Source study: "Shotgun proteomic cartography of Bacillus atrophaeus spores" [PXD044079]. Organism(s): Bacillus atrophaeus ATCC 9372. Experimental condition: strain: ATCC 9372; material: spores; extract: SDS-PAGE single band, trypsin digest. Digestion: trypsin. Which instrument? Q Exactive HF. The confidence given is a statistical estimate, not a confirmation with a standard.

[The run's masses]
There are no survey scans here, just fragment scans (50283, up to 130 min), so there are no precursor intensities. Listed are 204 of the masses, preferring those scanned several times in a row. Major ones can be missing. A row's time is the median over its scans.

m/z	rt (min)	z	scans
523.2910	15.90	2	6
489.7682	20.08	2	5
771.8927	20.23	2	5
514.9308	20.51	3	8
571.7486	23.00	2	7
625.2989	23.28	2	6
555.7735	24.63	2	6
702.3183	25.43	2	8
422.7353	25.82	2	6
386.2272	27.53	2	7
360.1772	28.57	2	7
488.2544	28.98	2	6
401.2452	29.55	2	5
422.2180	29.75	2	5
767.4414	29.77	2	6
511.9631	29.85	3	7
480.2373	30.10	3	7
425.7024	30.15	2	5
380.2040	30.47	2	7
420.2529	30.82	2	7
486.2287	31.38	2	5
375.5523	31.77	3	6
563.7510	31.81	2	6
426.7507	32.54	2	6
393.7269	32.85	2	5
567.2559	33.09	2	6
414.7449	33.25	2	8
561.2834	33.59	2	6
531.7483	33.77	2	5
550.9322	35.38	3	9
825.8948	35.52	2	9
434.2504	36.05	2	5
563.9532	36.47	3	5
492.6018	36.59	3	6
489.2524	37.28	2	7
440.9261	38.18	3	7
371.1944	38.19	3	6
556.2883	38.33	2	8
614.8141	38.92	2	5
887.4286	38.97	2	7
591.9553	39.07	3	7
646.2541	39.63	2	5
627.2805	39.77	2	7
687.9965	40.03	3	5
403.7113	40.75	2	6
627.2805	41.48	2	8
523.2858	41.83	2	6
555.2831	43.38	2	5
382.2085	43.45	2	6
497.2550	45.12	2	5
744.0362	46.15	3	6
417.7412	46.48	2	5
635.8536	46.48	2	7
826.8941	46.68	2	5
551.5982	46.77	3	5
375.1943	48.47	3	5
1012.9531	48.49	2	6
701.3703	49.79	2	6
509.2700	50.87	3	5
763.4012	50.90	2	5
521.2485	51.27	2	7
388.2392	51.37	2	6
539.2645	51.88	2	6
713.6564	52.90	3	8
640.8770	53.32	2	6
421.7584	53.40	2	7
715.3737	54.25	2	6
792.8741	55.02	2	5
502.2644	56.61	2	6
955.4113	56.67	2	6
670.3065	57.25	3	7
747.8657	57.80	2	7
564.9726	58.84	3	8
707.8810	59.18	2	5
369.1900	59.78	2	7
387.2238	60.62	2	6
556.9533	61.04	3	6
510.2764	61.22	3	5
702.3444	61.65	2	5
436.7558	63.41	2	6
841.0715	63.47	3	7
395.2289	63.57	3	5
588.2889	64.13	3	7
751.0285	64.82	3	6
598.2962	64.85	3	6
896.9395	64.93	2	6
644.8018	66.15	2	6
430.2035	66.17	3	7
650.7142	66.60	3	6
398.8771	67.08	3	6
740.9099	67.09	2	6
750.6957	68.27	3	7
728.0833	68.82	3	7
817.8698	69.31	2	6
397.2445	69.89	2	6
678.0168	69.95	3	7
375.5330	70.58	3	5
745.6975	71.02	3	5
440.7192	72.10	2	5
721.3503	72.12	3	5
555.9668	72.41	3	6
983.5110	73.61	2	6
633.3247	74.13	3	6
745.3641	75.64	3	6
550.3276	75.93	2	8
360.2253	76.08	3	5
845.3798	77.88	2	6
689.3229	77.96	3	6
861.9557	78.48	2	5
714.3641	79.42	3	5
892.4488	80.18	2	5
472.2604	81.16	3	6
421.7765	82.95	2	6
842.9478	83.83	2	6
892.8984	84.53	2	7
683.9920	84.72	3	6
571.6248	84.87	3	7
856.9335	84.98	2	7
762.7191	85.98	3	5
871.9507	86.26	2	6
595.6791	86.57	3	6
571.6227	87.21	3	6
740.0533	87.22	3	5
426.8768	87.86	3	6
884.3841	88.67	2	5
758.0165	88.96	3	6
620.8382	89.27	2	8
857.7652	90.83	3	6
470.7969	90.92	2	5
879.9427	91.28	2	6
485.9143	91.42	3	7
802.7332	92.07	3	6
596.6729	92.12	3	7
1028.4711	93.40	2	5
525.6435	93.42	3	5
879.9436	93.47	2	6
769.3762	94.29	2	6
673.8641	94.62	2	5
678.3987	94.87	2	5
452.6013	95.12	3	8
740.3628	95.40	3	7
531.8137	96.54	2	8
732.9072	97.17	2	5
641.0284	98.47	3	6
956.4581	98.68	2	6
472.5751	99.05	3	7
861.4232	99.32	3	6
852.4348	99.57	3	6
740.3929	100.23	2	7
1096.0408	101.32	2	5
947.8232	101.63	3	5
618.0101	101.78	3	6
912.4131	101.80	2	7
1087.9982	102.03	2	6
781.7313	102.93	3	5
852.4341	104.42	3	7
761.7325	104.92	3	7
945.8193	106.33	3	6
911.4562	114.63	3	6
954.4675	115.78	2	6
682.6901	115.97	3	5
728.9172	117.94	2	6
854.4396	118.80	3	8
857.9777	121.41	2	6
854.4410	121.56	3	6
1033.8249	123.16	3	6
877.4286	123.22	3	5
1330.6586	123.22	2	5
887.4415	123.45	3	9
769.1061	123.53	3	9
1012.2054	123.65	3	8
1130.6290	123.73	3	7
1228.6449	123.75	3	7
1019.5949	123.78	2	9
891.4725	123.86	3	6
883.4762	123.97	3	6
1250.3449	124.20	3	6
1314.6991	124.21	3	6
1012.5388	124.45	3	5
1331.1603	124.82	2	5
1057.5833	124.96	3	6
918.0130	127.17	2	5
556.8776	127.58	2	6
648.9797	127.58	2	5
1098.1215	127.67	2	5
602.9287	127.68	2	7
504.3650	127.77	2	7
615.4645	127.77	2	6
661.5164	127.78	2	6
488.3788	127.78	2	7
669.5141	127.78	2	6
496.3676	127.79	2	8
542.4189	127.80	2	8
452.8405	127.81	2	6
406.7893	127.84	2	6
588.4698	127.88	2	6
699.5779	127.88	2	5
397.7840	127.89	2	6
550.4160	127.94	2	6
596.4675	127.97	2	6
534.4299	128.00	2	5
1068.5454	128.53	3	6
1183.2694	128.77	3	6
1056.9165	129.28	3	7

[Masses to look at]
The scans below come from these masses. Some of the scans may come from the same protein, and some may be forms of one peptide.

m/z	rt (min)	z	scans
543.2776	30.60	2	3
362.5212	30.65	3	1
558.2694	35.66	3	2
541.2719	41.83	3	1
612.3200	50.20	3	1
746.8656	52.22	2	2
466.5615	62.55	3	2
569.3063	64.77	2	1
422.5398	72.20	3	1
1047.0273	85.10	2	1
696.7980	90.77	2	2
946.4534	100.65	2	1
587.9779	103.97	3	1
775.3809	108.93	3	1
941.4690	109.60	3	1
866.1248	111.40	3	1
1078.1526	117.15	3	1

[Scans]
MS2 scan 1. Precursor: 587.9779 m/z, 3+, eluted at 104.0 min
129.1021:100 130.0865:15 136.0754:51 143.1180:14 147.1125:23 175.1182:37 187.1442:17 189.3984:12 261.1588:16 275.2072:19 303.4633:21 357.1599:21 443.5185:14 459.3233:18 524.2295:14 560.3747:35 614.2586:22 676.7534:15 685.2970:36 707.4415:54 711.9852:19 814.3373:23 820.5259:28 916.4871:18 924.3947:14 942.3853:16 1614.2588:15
Candidates:
- C[Carbamidomethyl]PVEQAEQLFTALKK - 98%
From: Acylaminoacyl-peptidase (BATR1942_13940, A0ABM5M0R1)
Fragment assignments:
  129.1021 y1-H2O
  130.0865 y1-NH3
  147.1125 y1
  261.1588 internal LF
  275.2072 y2
  357.1599 b3
  459.3233 y4
  560.3747 y5
  614.2586 b5
  685.2970 b6
  707.4415 y6
  814.3373 b7
  820.5259 y7

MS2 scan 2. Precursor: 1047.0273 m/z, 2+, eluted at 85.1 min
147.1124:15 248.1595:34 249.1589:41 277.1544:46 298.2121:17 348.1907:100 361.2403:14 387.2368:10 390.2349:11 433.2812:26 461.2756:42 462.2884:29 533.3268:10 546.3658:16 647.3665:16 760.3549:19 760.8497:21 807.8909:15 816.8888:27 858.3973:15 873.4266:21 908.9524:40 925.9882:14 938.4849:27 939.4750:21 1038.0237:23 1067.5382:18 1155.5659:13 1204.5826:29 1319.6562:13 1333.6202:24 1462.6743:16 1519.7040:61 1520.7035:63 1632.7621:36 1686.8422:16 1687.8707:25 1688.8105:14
Candidates:
- YIALLGEEHEYQNATLTK - 99%
From: Acylaminoacyl-peptidase (BATR1942_13940, A0ABM5M0R1)
Fragment assignments:
  147.1124 y1
  248.1595 y2
  249.1589 a2
  277.1544 b2
  298.2121 internal IAL
  348.1907 b3
  361.2403 y3
  433.2812 a4
  461.2756 b4
  462.2884 y4
  533.3268 y5
  647.3665 y6
  760.3549 y13^2+
  760.8497 y13^2+ isotope
  807.8909 b14-NH3^2+
  816.8888 y14^2+
  858.3973 b15-NH3^2+
  873.4266 y15^2+
  908.9524 y16^2+
  938.4849 y8
  1038.0237 prec-H2O^2+
  1067.5382 y9
  1155.5659 b10
  1204.5826 y10
  1333.6202 y11
  1462.6743 y12
  1519.7040 y13
  1520.7035 y13 isotope
  1632.7621 y14

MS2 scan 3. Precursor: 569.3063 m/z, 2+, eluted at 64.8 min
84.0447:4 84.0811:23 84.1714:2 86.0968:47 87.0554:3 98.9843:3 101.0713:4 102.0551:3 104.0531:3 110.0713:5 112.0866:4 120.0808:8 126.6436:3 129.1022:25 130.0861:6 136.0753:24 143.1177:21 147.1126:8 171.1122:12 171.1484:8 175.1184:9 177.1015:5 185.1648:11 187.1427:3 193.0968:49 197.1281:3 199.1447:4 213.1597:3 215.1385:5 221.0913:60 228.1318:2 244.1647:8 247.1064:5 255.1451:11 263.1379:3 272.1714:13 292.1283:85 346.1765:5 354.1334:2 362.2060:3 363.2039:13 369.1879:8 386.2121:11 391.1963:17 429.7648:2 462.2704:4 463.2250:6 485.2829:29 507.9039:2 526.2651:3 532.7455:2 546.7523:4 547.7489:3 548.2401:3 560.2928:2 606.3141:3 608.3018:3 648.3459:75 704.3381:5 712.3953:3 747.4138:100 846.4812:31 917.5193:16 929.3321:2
Candidates:
- GYAVVYVNPR - 99%
From: Acylaminoacyl-peptidase (BATR1942_13940, A0ABM5M0R1)
Fragment assignments:
  87.0554 immonium N
  112.0866 immonium R-NH3
  136.0753 immonium Y
  143.1177 internal AV-CO
  171.1122 internal AV
  171.1484 internal VV-CO
  175.1184 y1
  193.0968 a2
  199.1447 internal VV
  221.0913 b2
  255.1451 y2-NH3
  263.1379 internal VY
  272.1714 y2
  292.1283 b3
  362.2060 internal VVY
  363.2039 a4
  369.1879 y3-NH3
  386.2121 y3
  391.1963 b4
  485.2829 y4
  648.3459 y5
  747.4138 y6
  846.4812 y7
  917.5193 y8

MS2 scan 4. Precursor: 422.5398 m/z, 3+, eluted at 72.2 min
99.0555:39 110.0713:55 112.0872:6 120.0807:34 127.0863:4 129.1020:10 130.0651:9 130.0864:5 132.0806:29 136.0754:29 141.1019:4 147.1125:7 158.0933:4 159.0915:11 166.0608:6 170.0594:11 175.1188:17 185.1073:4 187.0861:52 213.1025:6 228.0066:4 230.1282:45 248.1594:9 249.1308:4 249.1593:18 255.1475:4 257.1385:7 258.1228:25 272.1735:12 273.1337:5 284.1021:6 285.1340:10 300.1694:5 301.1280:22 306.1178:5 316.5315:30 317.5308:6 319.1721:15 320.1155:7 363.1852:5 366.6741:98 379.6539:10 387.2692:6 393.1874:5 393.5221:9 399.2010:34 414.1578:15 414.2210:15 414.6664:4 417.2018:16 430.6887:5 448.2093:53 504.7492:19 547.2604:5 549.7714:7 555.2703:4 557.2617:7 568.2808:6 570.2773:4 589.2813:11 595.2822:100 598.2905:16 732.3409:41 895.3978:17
Candidates:
- AWLYHFESGR - 99%
From: Acylaminoacyl-peptidase (BATR1942_13940, A0ABM5M0R1)
Fragment assignments:
  110.0713 immonium H
  112.0872 immonium R-NH3
  120.0807 immonium F
  136.0754 immonium Y
  158.0933 y1-NH3
  159.0915 immonium W
  175.1188 y1
  230.1282 a2
  257.1385 internal HF-CO
  258.1228 b2
  272.1735 internal WL-CO
  273.1337 internal YH-CO
  285.1340 internal HF
  300.1694 internal WL
  301.1280 internal YH
  319.1721 y3
  366.6741 y6^2+
  448.2093 y4
  504.7492 y8^2+
  595.2822 y5
  732.3409 y6
  895.3978 y7

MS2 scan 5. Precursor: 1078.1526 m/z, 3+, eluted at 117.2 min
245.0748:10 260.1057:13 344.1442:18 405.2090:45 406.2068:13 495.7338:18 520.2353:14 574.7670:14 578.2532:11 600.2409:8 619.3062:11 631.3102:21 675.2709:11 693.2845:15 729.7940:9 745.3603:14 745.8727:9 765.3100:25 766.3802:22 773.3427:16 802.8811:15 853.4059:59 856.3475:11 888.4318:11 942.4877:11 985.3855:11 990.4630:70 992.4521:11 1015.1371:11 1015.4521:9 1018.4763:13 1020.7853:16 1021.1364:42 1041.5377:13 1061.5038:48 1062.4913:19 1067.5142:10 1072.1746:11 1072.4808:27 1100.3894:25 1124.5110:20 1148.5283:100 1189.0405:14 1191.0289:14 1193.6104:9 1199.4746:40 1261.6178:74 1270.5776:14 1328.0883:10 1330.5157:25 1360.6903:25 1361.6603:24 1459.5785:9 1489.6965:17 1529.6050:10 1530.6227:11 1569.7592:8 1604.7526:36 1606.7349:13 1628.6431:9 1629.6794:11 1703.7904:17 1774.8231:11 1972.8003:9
Candidates:
- GDYGGKDYEDVMQAVDEVISAHSFVDTER - 99%
From: Acylaminoacyl-peptidase (BATR1942_13940, A0ABM5M0R1)
Fragment assignments:
  245.0748 internal ED
  260.1057 internal MQ
  344.1442 internal EDV
  405.2090 y3
  406.2068 internal YGGK
  495.7338 y8^2+
  520.2353 y4
  574.7670 y10^2+
  578.2532 b6
  600.2409 b11^2+
  619.3062 y5
  631.3102 y11^2+
  675.2709 b7-H2O
  693.2845 b7
  729.7940 b13^2+
  745.3603 y13^2+
  765.3100 b14^2+
  766.3802 y6
  802.8811 y14^2+
  853.4059 y7
  856.3475 b8
  985.3855 b9
  990.4630 y8
  1061.5038 y9
  1072.4808 prec-NH3^3+
  1124.5110 y20^2+
  1148.5283 y10
  1189.0405 y21^2+
  1199.4746 b11
  1261.6178 y11
  1270.5776 y22^2+
  1328.0883 y23^2+
  1330.5157 b12
  1360.6903 y12
  1529.6050 b14
  1604.7526 y14
  1703.7904 y15

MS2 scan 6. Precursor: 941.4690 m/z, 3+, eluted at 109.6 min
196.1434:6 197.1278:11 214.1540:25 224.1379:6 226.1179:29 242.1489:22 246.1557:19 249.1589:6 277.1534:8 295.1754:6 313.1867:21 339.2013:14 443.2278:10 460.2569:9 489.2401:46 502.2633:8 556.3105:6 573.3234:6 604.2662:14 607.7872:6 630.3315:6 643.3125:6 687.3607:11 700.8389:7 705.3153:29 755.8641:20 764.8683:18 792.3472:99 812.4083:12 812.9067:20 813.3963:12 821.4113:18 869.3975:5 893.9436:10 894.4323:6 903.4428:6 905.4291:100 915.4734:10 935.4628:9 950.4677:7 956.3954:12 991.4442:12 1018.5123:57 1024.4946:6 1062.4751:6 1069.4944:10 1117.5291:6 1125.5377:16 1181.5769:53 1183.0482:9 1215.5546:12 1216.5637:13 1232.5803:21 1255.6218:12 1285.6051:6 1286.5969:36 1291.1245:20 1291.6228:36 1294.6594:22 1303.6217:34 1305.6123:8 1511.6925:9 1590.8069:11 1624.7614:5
Candidates:
- QLAFISDREGDAPQLYILSTDGGEAR - 99%
From: Acylaminoacyl-peptidase (BATR1942_13940, A0ABM5M0R1)
Fragment assignments:
  214.1540 a2
  224.1379 b2-H2O
  226.1179 internal PQ
  242.1489 b2
  246.1557 y2
  249.1589 internal LY-CO
  277.1534 internal LY
  295.1754 b3-H2O
  313.1867 b3
  339.2013 internal PQL
  443.2278 b4-NH3
  460.2569 b4
  489.2401 y5
  502.2633 internal PQLY
  556.3105 b5-NH3
  604.2662 y6
  607.7872 b11-H2O^2+
  643.3125 b12-H2O^2+
  700.8389 b13^2+
  705.3153 y7
  755.8641 b14-H2O^2+
  764.8683 b14^2+
  792.3472 y8
  812.4083 b15-H2O^2+
  812.9067 b15-NH3^2+
  821.4113 b15^2+
  893.9436 b16-H2O^2+
  894.4323 b16-NH3^2+
  905.4291 y9
  935.4628 prec-H2O^3+
  1018.5123 y10
  1024.4946 y19^2+
  1125.5377 y21^2+
  1181.5769 y11
  1215.5546 b11-NH3
  1216.5637 b11-NH3 isotope
  1232.5803 b11
  1285.6051 b12-H2O
  1286.5969 b12-NH3
  1291.1245 y24^2+
  1291.6228 y24^2+ isotope
  1294.6594 y12
  1303.6217 b12
  1511.6925 b14-NH3
  1590.8069 y15

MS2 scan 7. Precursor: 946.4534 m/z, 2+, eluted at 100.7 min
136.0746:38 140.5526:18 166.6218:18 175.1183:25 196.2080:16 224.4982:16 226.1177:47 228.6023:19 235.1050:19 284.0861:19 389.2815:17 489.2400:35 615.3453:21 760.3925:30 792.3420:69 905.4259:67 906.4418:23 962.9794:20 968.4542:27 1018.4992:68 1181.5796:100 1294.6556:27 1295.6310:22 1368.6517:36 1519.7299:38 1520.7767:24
Against scan 6, the neutral mass is about 930.49 Da lighter. Shared peaks include scan 6's y5, y8, y9, y10, y11 and y12.
Candidates:
- EGDAPQLYILSTDGGEAR - 90%
From: Acylaminoacyl-peptidase (BATR1942_13940, A0ABM5M0R1)
Fragment assignments:
  136.0746 immonium Y
  175.1183 y1
  226.1177 internal PQ
  284.0861 b3-H2O
  489.2400 y5
  615.3453 internal PQLYI
  760.3925 y14^2+
  792.3420 y8
  905.4259 y9
  1018.4992 y10
  1181.5796 y11
  1294.6556 y12

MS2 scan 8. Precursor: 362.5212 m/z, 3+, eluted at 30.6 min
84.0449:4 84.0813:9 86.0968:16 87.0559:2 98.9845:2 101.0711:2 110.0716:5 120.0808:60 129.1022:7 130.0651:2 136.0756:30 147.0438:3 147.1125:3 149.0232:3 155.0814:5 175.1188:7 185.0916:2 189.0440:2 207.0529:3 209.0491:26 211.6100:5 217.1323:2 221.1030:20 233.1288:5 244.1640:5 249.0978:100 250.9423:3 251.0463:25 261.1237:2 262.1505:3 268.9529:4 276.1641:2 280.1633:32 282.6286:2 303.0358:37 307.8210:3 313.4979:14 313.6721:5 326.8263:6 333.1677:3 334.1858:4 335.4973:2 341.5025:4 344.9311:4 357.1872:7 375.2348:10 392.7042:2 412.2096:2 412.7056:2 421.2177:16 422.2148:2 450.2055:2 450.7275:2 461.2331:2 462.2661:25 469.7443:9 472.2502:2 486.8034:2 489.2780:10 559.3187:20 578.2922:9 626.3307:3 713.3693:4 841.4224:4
Candidates:
- FPGASHNLSR - 99%
From: Acylaminoacyl-peptidase (BATR1942_13940, A0ABM5M0R1)
Fragment assignments:
  86.0968 immonium L/I
  87.0559 immonium N
  110.0716 immonium H
  120.0808 immonium F
  175.1188 y1
  217.1323 a2
  262.1505 y2
  313.4979 y9^3+
  313.6721 y5^2+
  357.1872 y6^2+
  375.2348 y3
  392.7042 y7^2+
  412.2096 y8-H2O^2+
  412.7056 b8^2+
  421.2177 y8^2+
  450.2055 internal PGASH
  461.2331 y9-NH3^2+
  469.7443 y9^2+
  472.2502 y4-NH3
  489.2780 y4
  626.3307 y5
  713.3693 y6
  841.4224 y8

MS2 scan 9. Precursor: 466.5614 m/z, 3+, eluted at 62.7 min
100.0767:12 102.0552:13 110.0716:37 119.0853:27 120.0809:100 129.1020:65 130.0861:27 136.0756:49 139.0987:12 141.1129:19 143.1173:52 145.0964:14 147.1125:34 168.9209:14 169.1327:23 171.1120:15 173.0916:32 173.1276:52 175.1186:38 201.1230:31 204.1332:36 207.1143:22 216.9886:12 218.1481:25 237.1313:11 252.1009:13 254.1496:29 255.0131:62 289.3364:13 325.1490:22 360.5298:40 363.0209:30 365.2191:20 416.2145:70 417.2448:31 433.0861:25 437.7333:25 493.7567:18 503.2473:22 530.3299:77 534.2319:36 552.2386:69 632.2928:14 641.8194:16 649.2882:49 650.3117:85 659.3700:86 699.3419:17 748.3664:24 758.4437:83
Candidates:
- ADHLDPVFSPDGK - 99%
From: Acylaminoacyl-peptidase (BATR1942_13940, A0ABM5M0R1)
Fragment assignments:
  110.0716 immonium H
  120.0809 immonium F
  129.1020 y1-H2O
  130.0861 y1-NH3
  147.1125 y1
  204.1332 y2
  325.1490 b6^2+
  416.2145 y4
  503.2473 y5
  534.2319 b5-H2O
  552.2386 b5
  649.2882 b6
  650.3117 y6
  748.3664 b7

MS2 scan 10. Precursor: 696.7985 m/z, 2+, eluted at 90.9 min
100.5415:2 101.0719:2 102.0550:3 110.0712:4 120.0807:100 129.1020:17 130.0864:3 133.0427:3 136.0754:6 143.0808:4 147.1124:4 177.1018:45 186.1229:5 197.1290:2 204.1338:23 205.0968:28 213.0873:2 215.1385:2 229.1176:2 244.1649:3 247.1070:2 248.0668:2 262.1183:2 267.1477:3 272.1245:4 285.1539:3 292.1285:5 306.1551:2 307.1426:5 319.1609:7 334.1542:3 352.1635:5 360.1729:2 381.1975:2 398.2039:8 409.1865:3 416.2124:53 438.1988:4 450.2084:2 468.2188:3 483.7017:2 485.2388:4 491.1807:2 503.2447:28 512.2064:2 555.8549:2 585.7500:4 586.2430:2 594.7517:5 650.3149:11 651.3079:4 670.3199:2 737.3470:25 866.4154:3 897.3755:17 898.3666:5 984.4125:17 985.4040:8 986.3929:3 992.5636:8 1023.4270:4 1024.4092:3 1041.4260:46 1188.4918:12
Candidates:
- GFFGSC[Carbamidomethyl]SFSPDGK - 99%
From: Acylaminoacyl-peptidase (BATR1942_13940, A0ABM5M0R1)
Fragment assignments:
  120.0807 immonium F
  129.1020 y1-H2O
  130.0864 y1-NH3
  133.0427 immonium C(cam)
  147.1124 y1
  177.1018 a2
  186.1229 y2-H2O
  204.1338 y2
  205.0968 b2
  213.0873 internal PD
  292.1285 internal FGS
  319.1609 y3
  334.1542 b3-H2O
  352.1635 b3
  360.1729 y7-H2O^2+
  398.2039 y4-H2O
  409.1865 b4
  416.2124 y4
  483.7017 y9-H2O^2+
  485.2388 y5-H2O
  503.2447 y5
  585.7500 y11-H2O^2+
  586.2430 y11-NH3^2+
  594.7517 y11^2+
  650.3149 y6
  737.3470 y7
  897.3755 y8
  984.4125 y9
  1023.4270 y10-H2O
  1024.4092 y10-NH3
  1041.4260 y10
  1188.4918 y11

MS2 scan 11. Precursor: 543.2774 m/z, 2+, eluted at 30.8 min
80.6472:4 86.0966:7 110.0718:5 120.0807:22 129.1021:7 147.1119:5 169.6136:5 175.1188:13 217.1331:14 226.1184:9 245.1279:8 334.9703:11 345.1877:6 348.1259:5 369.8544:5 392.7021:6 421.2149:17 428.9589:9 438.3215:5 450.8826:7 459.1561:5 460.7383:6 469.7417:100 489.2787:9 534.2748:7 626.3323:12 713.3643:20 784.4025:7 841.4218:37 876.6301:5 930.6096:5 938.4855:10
Same neutral mass as scan 8, in a different charge state and at about the same time. The peaks in common include scan 8's y1, y4, y5, y6, y7^2+, y8, y8^2+ and y9^2+.
Candidates:
- FPGASHNLSR - 99%
From: Acylaminoacyl-peptidase (BATR1942_13940, A0ABM5M0R1)
Fragment assignments:
  86.0966 immonium L/I
  110.0718 immonium H
  120.0807 immonium F
  175.1188 y1
  217.1331 a2
  226.1184 internal PGA
  245.1279 b2
  392.7021 y7^2+
  421.2149 y8^2+
  460.7383 y9-H2O^2+
  469.7417 y9^2+
  489.2787 y4
  534.2748 prec-H2O^2+
  626.3323 y5
  713.3643 y6
  784.4025 y7
  841.4218 y8
  938.4855 y9

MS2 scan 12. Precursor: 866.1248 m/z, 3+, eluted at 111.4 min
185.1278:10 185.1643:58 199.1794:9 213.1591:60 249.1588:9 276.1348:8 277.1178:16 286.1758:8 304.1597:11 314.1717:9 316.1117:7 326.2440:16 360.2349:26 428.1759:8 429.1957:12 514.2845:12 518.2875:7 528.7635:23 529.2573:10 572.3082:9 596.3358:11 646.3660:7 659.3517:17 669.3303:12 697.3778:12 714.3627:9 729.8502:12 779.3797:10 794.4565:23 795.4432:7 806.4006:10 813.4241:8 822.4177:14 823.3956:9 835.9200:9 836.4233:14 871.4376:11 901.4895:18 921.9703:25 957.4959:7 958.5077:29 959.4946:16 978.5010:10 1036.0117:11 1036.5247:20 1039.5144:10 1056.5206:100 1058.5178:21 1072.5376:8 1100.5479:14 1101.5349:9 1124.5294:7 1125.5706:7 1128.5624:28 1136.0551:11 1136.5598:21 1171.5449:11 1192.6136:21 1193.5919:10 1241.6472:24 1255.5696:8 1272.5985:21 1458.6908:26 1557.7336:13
Candidates:
- LVLAEDITALVSVTDPHYSPDGKR - 99%
From: Acylaminoacyl-peptidase (BATR1942_13940, A0ABM5M0R1)
Fragment assignments:
  185.1278 internal LA
  185.1643 a2
  213.1591 b2
  286.1758 internal ITA
  314.1717 internal LAE
  316.1117 internal AED
  326.2440 b3
  360.2349 y3
  429.1957 internal LAED
  528.7635 y9^2+
  572.3082 y5
  659.3517 y6
  729.8502 y13^2+
  779.3797 y14^2+
  822.4177 y7
  835.9200 y15^2+
  836.4233 y15^2+ isotope
  871.4376 y16^2+
  921.9703 y17^2+
  978.5010 y18^2+
  1036.0117 y19^2+
  1039.5144 y9-NH3
  1056.5206 y9
  1100.5479 y20^2+
  1136.0551 y21^2+
  1136.5598 y21^2+ isotope
  1171.5449 y10
  1192.6136 y22^2+
  1255.5696 y11-NH3
  1272.5985 y11
  1458.6908 y13

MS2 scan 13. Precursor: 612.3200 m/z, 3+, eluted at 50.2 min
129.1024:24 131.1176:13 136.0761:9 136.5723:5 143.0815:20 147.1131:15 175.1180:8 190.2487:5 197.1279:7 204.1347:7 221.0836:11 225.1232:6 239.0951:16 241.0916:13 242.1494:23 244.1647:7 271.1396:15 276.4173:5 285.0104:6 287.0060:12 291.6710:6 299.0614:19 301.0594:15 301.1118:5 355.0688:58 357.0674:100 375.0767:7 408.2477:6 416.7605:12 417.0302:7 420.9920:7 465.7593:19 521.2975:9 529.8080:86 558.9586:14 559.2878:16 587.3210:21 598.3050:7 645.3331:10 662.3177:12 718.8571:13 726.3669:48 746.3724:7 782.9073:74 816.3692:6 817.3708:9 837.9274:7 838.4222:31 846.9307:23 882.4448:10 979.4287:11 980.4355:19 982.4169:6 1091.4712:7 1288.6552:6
Candidates:
- AAQLYDDPERRPYLK - 99%
From: Acyl-CoA dehydrogenase (BATR1942_20990, A0ABM5M4N5)
Fragment assignments:
  129.1024 y1-H2O
  136.0761 immonium Y
  143.0815 b2
  147.1131 y1
  242.1494 internal QL
  271.1396 b3
  408.2477 y6-NH3^2+
  416.7605 y6^2+
  521.2975 y8-NH3^2+
  529.8080 y8^2+
  587.3210 y9^2+
  662.3177 b6
  726.3669 y11^2+
  782.9073 y12^2+
  837.9274 y13-H2O^2+
  838.4222 y13-NH3^2+
  846.9307 y13^2+
  1288.6552 y10

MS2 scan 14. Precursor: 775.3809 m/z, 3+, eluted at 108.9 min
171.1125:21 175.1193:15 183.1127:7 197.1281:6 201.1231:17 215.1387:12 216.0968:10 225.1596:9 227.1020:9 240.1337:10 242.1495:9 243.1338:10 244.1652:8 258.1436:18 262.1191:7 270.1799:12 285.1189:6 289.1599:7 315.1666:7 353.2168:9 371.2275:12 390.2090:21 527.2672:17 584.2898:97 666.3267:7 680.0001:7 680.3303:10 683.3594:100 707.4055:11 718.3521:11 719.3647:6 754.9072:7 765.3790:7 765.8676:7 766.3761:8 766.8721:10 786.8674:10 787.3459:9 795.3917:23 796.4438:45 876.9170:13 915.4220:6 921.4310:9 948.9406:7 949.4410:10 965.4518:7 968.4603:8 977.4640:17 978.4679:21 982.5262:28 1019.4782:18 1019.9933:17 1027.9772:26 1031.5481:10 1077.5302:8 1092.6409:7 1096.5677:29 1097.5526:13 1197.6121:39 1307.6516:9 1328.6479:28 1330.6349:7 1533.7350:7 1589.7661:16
Candidates:
- LGVTGGSYGGFMTNWIVGHTNR - 99%
From: Acylaminoacyl-peptidase (BATR1942_13940, A0ABM5M0R1)
Fragment assignments:
  171.1125 b2
  175.1193 y1
  183.1127 internal VT-H2O
  201.1231 internal VT
  216.0968 internal TN
  240.1337 internal GVT-H2O
  258.1436 internal GVT
  262.1191 internal GGF
  270.1799 b3
  289.1599 y2
  315.1666 internal GVTG
  353.2168 b4-H2O
  371.2275 b4
  390.2090 y3
  527.2672 y4
  584.2898 y5
  666.3267 y6-NH3
  683.3594 y6
  766.8721 y13^2+
  786.8674 y14-NH3^2+
  795.3917 y14^2+
  796.4438 y7
  876.9170 y15^2+
  948.9406 y17^2+
  949.4410 y17^2+ isotope
  968.4603 y18-H2O^2+
  977.4640 y18^2+
  978.4679 b11-H2O
  982.5262 y8
  1019.4782 y19-NH3^2+
  1027.9772 y19^2+
  1077.5302 y20^2+
  1096.5677 y9
  1197.6121 y10
  1328.6479 y11
  1589.7661 y14

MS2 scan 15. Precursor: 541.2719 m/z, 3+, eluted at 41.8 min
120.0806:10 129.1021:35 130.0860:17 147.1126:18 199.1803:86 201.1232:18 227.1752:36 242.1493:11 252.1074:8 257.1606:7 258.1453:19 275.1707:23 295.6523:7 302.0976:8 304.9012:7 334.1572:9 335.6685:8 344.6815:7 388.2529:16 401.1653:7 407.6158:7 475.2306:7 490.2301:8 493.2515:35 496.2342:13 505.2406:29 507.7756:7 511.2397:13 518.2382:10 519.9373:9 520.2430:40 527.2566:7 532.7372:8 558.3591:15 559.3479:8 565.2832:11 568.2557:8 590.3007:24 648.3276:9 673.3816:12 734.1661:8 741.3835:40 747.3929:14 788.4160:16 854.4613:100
Candidates:
- AGLHNPPM[Oxidation]DDAVIQK - 99%
From: Acyl-CoA dehydrogenase (BATR1942_20990, A0ABM5M4N5)
Fragment assignments:
  129.1021 y1-H2O
  130.0860 y1-NH3
  147.1126 y1
  242.1493 b3
  257.1606 y2-H2O
  258.1453 y2-NH3
  275.1707 y2
  295.6523 b6^2+
  302.0976 internal DDA
  335.6685 b7-NH3^2+
  388.2529 y3
  401.1653 internal DDAV
  493.2515 b5
  519.9373 prec-CH4SO^3+
  532.7372 b10^2+
  558.3591 y5
  565.2832 y10^2+
  568.2557 b11^2+
  590.3007 b6
  673.3816 y6
  788.4160 y7

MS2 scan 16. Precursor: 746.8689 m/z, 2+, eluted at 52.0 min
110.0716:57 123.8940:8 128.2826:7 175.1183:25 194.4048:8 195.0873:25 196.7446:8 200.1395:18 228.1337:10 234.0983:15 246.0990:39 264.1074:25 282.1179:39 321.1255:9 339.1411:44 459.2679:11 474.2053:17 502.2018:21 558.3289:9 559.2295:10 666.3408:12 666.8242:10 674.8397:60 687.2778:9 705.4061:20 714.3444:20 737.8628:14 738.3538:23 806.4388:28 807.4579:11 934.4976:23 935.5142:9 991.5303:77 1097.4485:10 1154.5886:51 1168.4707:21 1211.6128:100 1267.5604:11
Candidates:
- GSHGYGQTFVNAVR - 99%
From: Acylaminoacyl-peptidase (BATR1942_13940, A0ABM5M0R1)
Fragment assignments:
  110.0716 immonium H
  175.1183 y1
  195.0873 internal HG
  264.1074 b3-H2O
  282.1179 b3
  321.1255 b4-H2O
  339.1411 b4
  459.2679 y4
  474.2053 a5
  502.2018 b5
  558.3289 y5
  559.2295 b6
  666.3408 y12-NH3^2+
  674.8397 y12^2+
  687.2778 b7
  705.4061 y6
  737.8628 prec-H2O^2+
  738.3538 prec-NH3^2+
  806.4388 y7
  934.4976 y8
  991.5303 y9
  1154.5886 y10
  1211.6128 y11

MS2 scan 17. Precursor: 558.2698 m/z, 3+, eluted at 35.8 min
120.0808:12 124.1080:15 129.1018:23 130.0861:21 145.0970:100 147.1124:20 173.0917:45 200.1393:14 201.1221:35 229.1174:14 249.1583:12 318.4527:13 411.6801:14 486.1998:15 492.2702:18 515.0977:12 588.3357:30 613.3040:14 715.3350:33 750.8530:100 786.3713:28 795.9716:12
Candidates:
- TAASDDEHGRFPIEK - 90%
From: Acyl-CoA dehydrogenase (BATR1942_20990, A0ABM5M4N5)
Fragment assignments:
  120.0808 immonium F
  129.1018 y1-H2O
  130.0861 y1-NH3
  145.0970 a2
  147.1124 y1
  173.0917 b2
  492.2702 y8^2+
  715.3350 y12^2+
  750.8530 y13^2+
  786.3713 y14^2+

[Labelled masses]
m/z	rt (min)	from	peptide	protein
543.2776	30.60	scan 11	FPGASHNLSR	Acylaminoacyl-peptidase (A0ABM5M0R1)
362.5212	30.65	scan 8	FPGASHNLSR	Acylaminoacyl-peptidase (A0ABM5M0R1)
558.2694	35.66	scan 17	TAASDDEHGRFPIEK	Acyl-CoA dehydrogenase (A0ABM5M4N5)
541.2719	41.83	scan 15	AGLHNPPM[Oxidation]DDAVIQK	Acyl-CoA dehydrogenase (A0ABM5M4N5)
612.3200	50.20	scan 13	AAQLYDDPERRPYLK	Acyl-CoA dehydrogenase (A0ABM5M4N5)
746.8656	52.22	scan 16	GSHGYGQTFVNAVR	Acylaminoacyl-peptidase (A0ABM5M0R1)
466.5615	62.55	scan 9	ADHLDPVFSPDGK	Acylaminoacyl-peptidase (A0ABM5M0R1)
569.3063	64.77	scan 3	GYAVVYVNPR	Acylaminoacyl-peptidase (A0ABM5M0R1)
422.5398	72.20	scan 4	AWLYHFESGR	Acylaminoacyl-peptidase (A0ABM5M0R1)
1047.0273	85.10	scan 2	YIALLGEEHEYQNATLTK	Acylaminoacyl-peptidase (A0ABM5M0R1)
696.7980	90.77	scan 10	GFFGSC[Carbamidomethyl]SFSPDGK	Acylaminoacyl-peptidase (A0ABM5M0R1)
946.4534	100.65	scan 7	EGDAPQLYILSTDGGEAR	Acylaminoacyl-peptidase (A0ABM5M0R1)
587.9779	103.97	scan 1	C[Carbamidomethyl]PVEQAEQLFTALKK	Acylaminoacyl-peptidase (A0ABM5M0R1)
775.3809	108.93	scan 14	LGVTGGSYGGFMTNWIVGHTNR	Acylaminoacyl-peptidase (A0ABM5M0R1)
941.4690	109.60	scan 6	QLAFISDREGDAPQLYILSTDGGEAR	Acylaminoacyl-peptidase (A0ABM5M0R1)
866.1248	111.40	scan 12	LVLAEDITALVSVTDPHYSPDGKR	Acylaminoacyl-peptidase (A0ABM5M0R1)
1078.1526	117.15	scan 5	GDYGGKDYEDVMQAVDEVISAHSFVDTER	Acylaminoacyl-peptidase (A0ABM5M0R1)

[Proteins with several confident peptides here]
- Scans 1, 2, 3, 4, 5, 6, 7, 8, 9, 10, 11, 12, 14 and 16: 13 peptides of Acylaminoacyl-peptidase (BATR1942_13940, A0ABM5M0R1). These scans cover residues 4-27, 77-102, 189-201, 239-279, 460-534, 603-617 and 627-636 of its 658 residues.
- Scans 13, 15 and 17: 3 peptides of Acyl-CoA dehydrogenase (BATR1942_20990, A0ABM5M4N5). These scans cover residues 28-42, 301-315 and 360-374 of its 382 residues.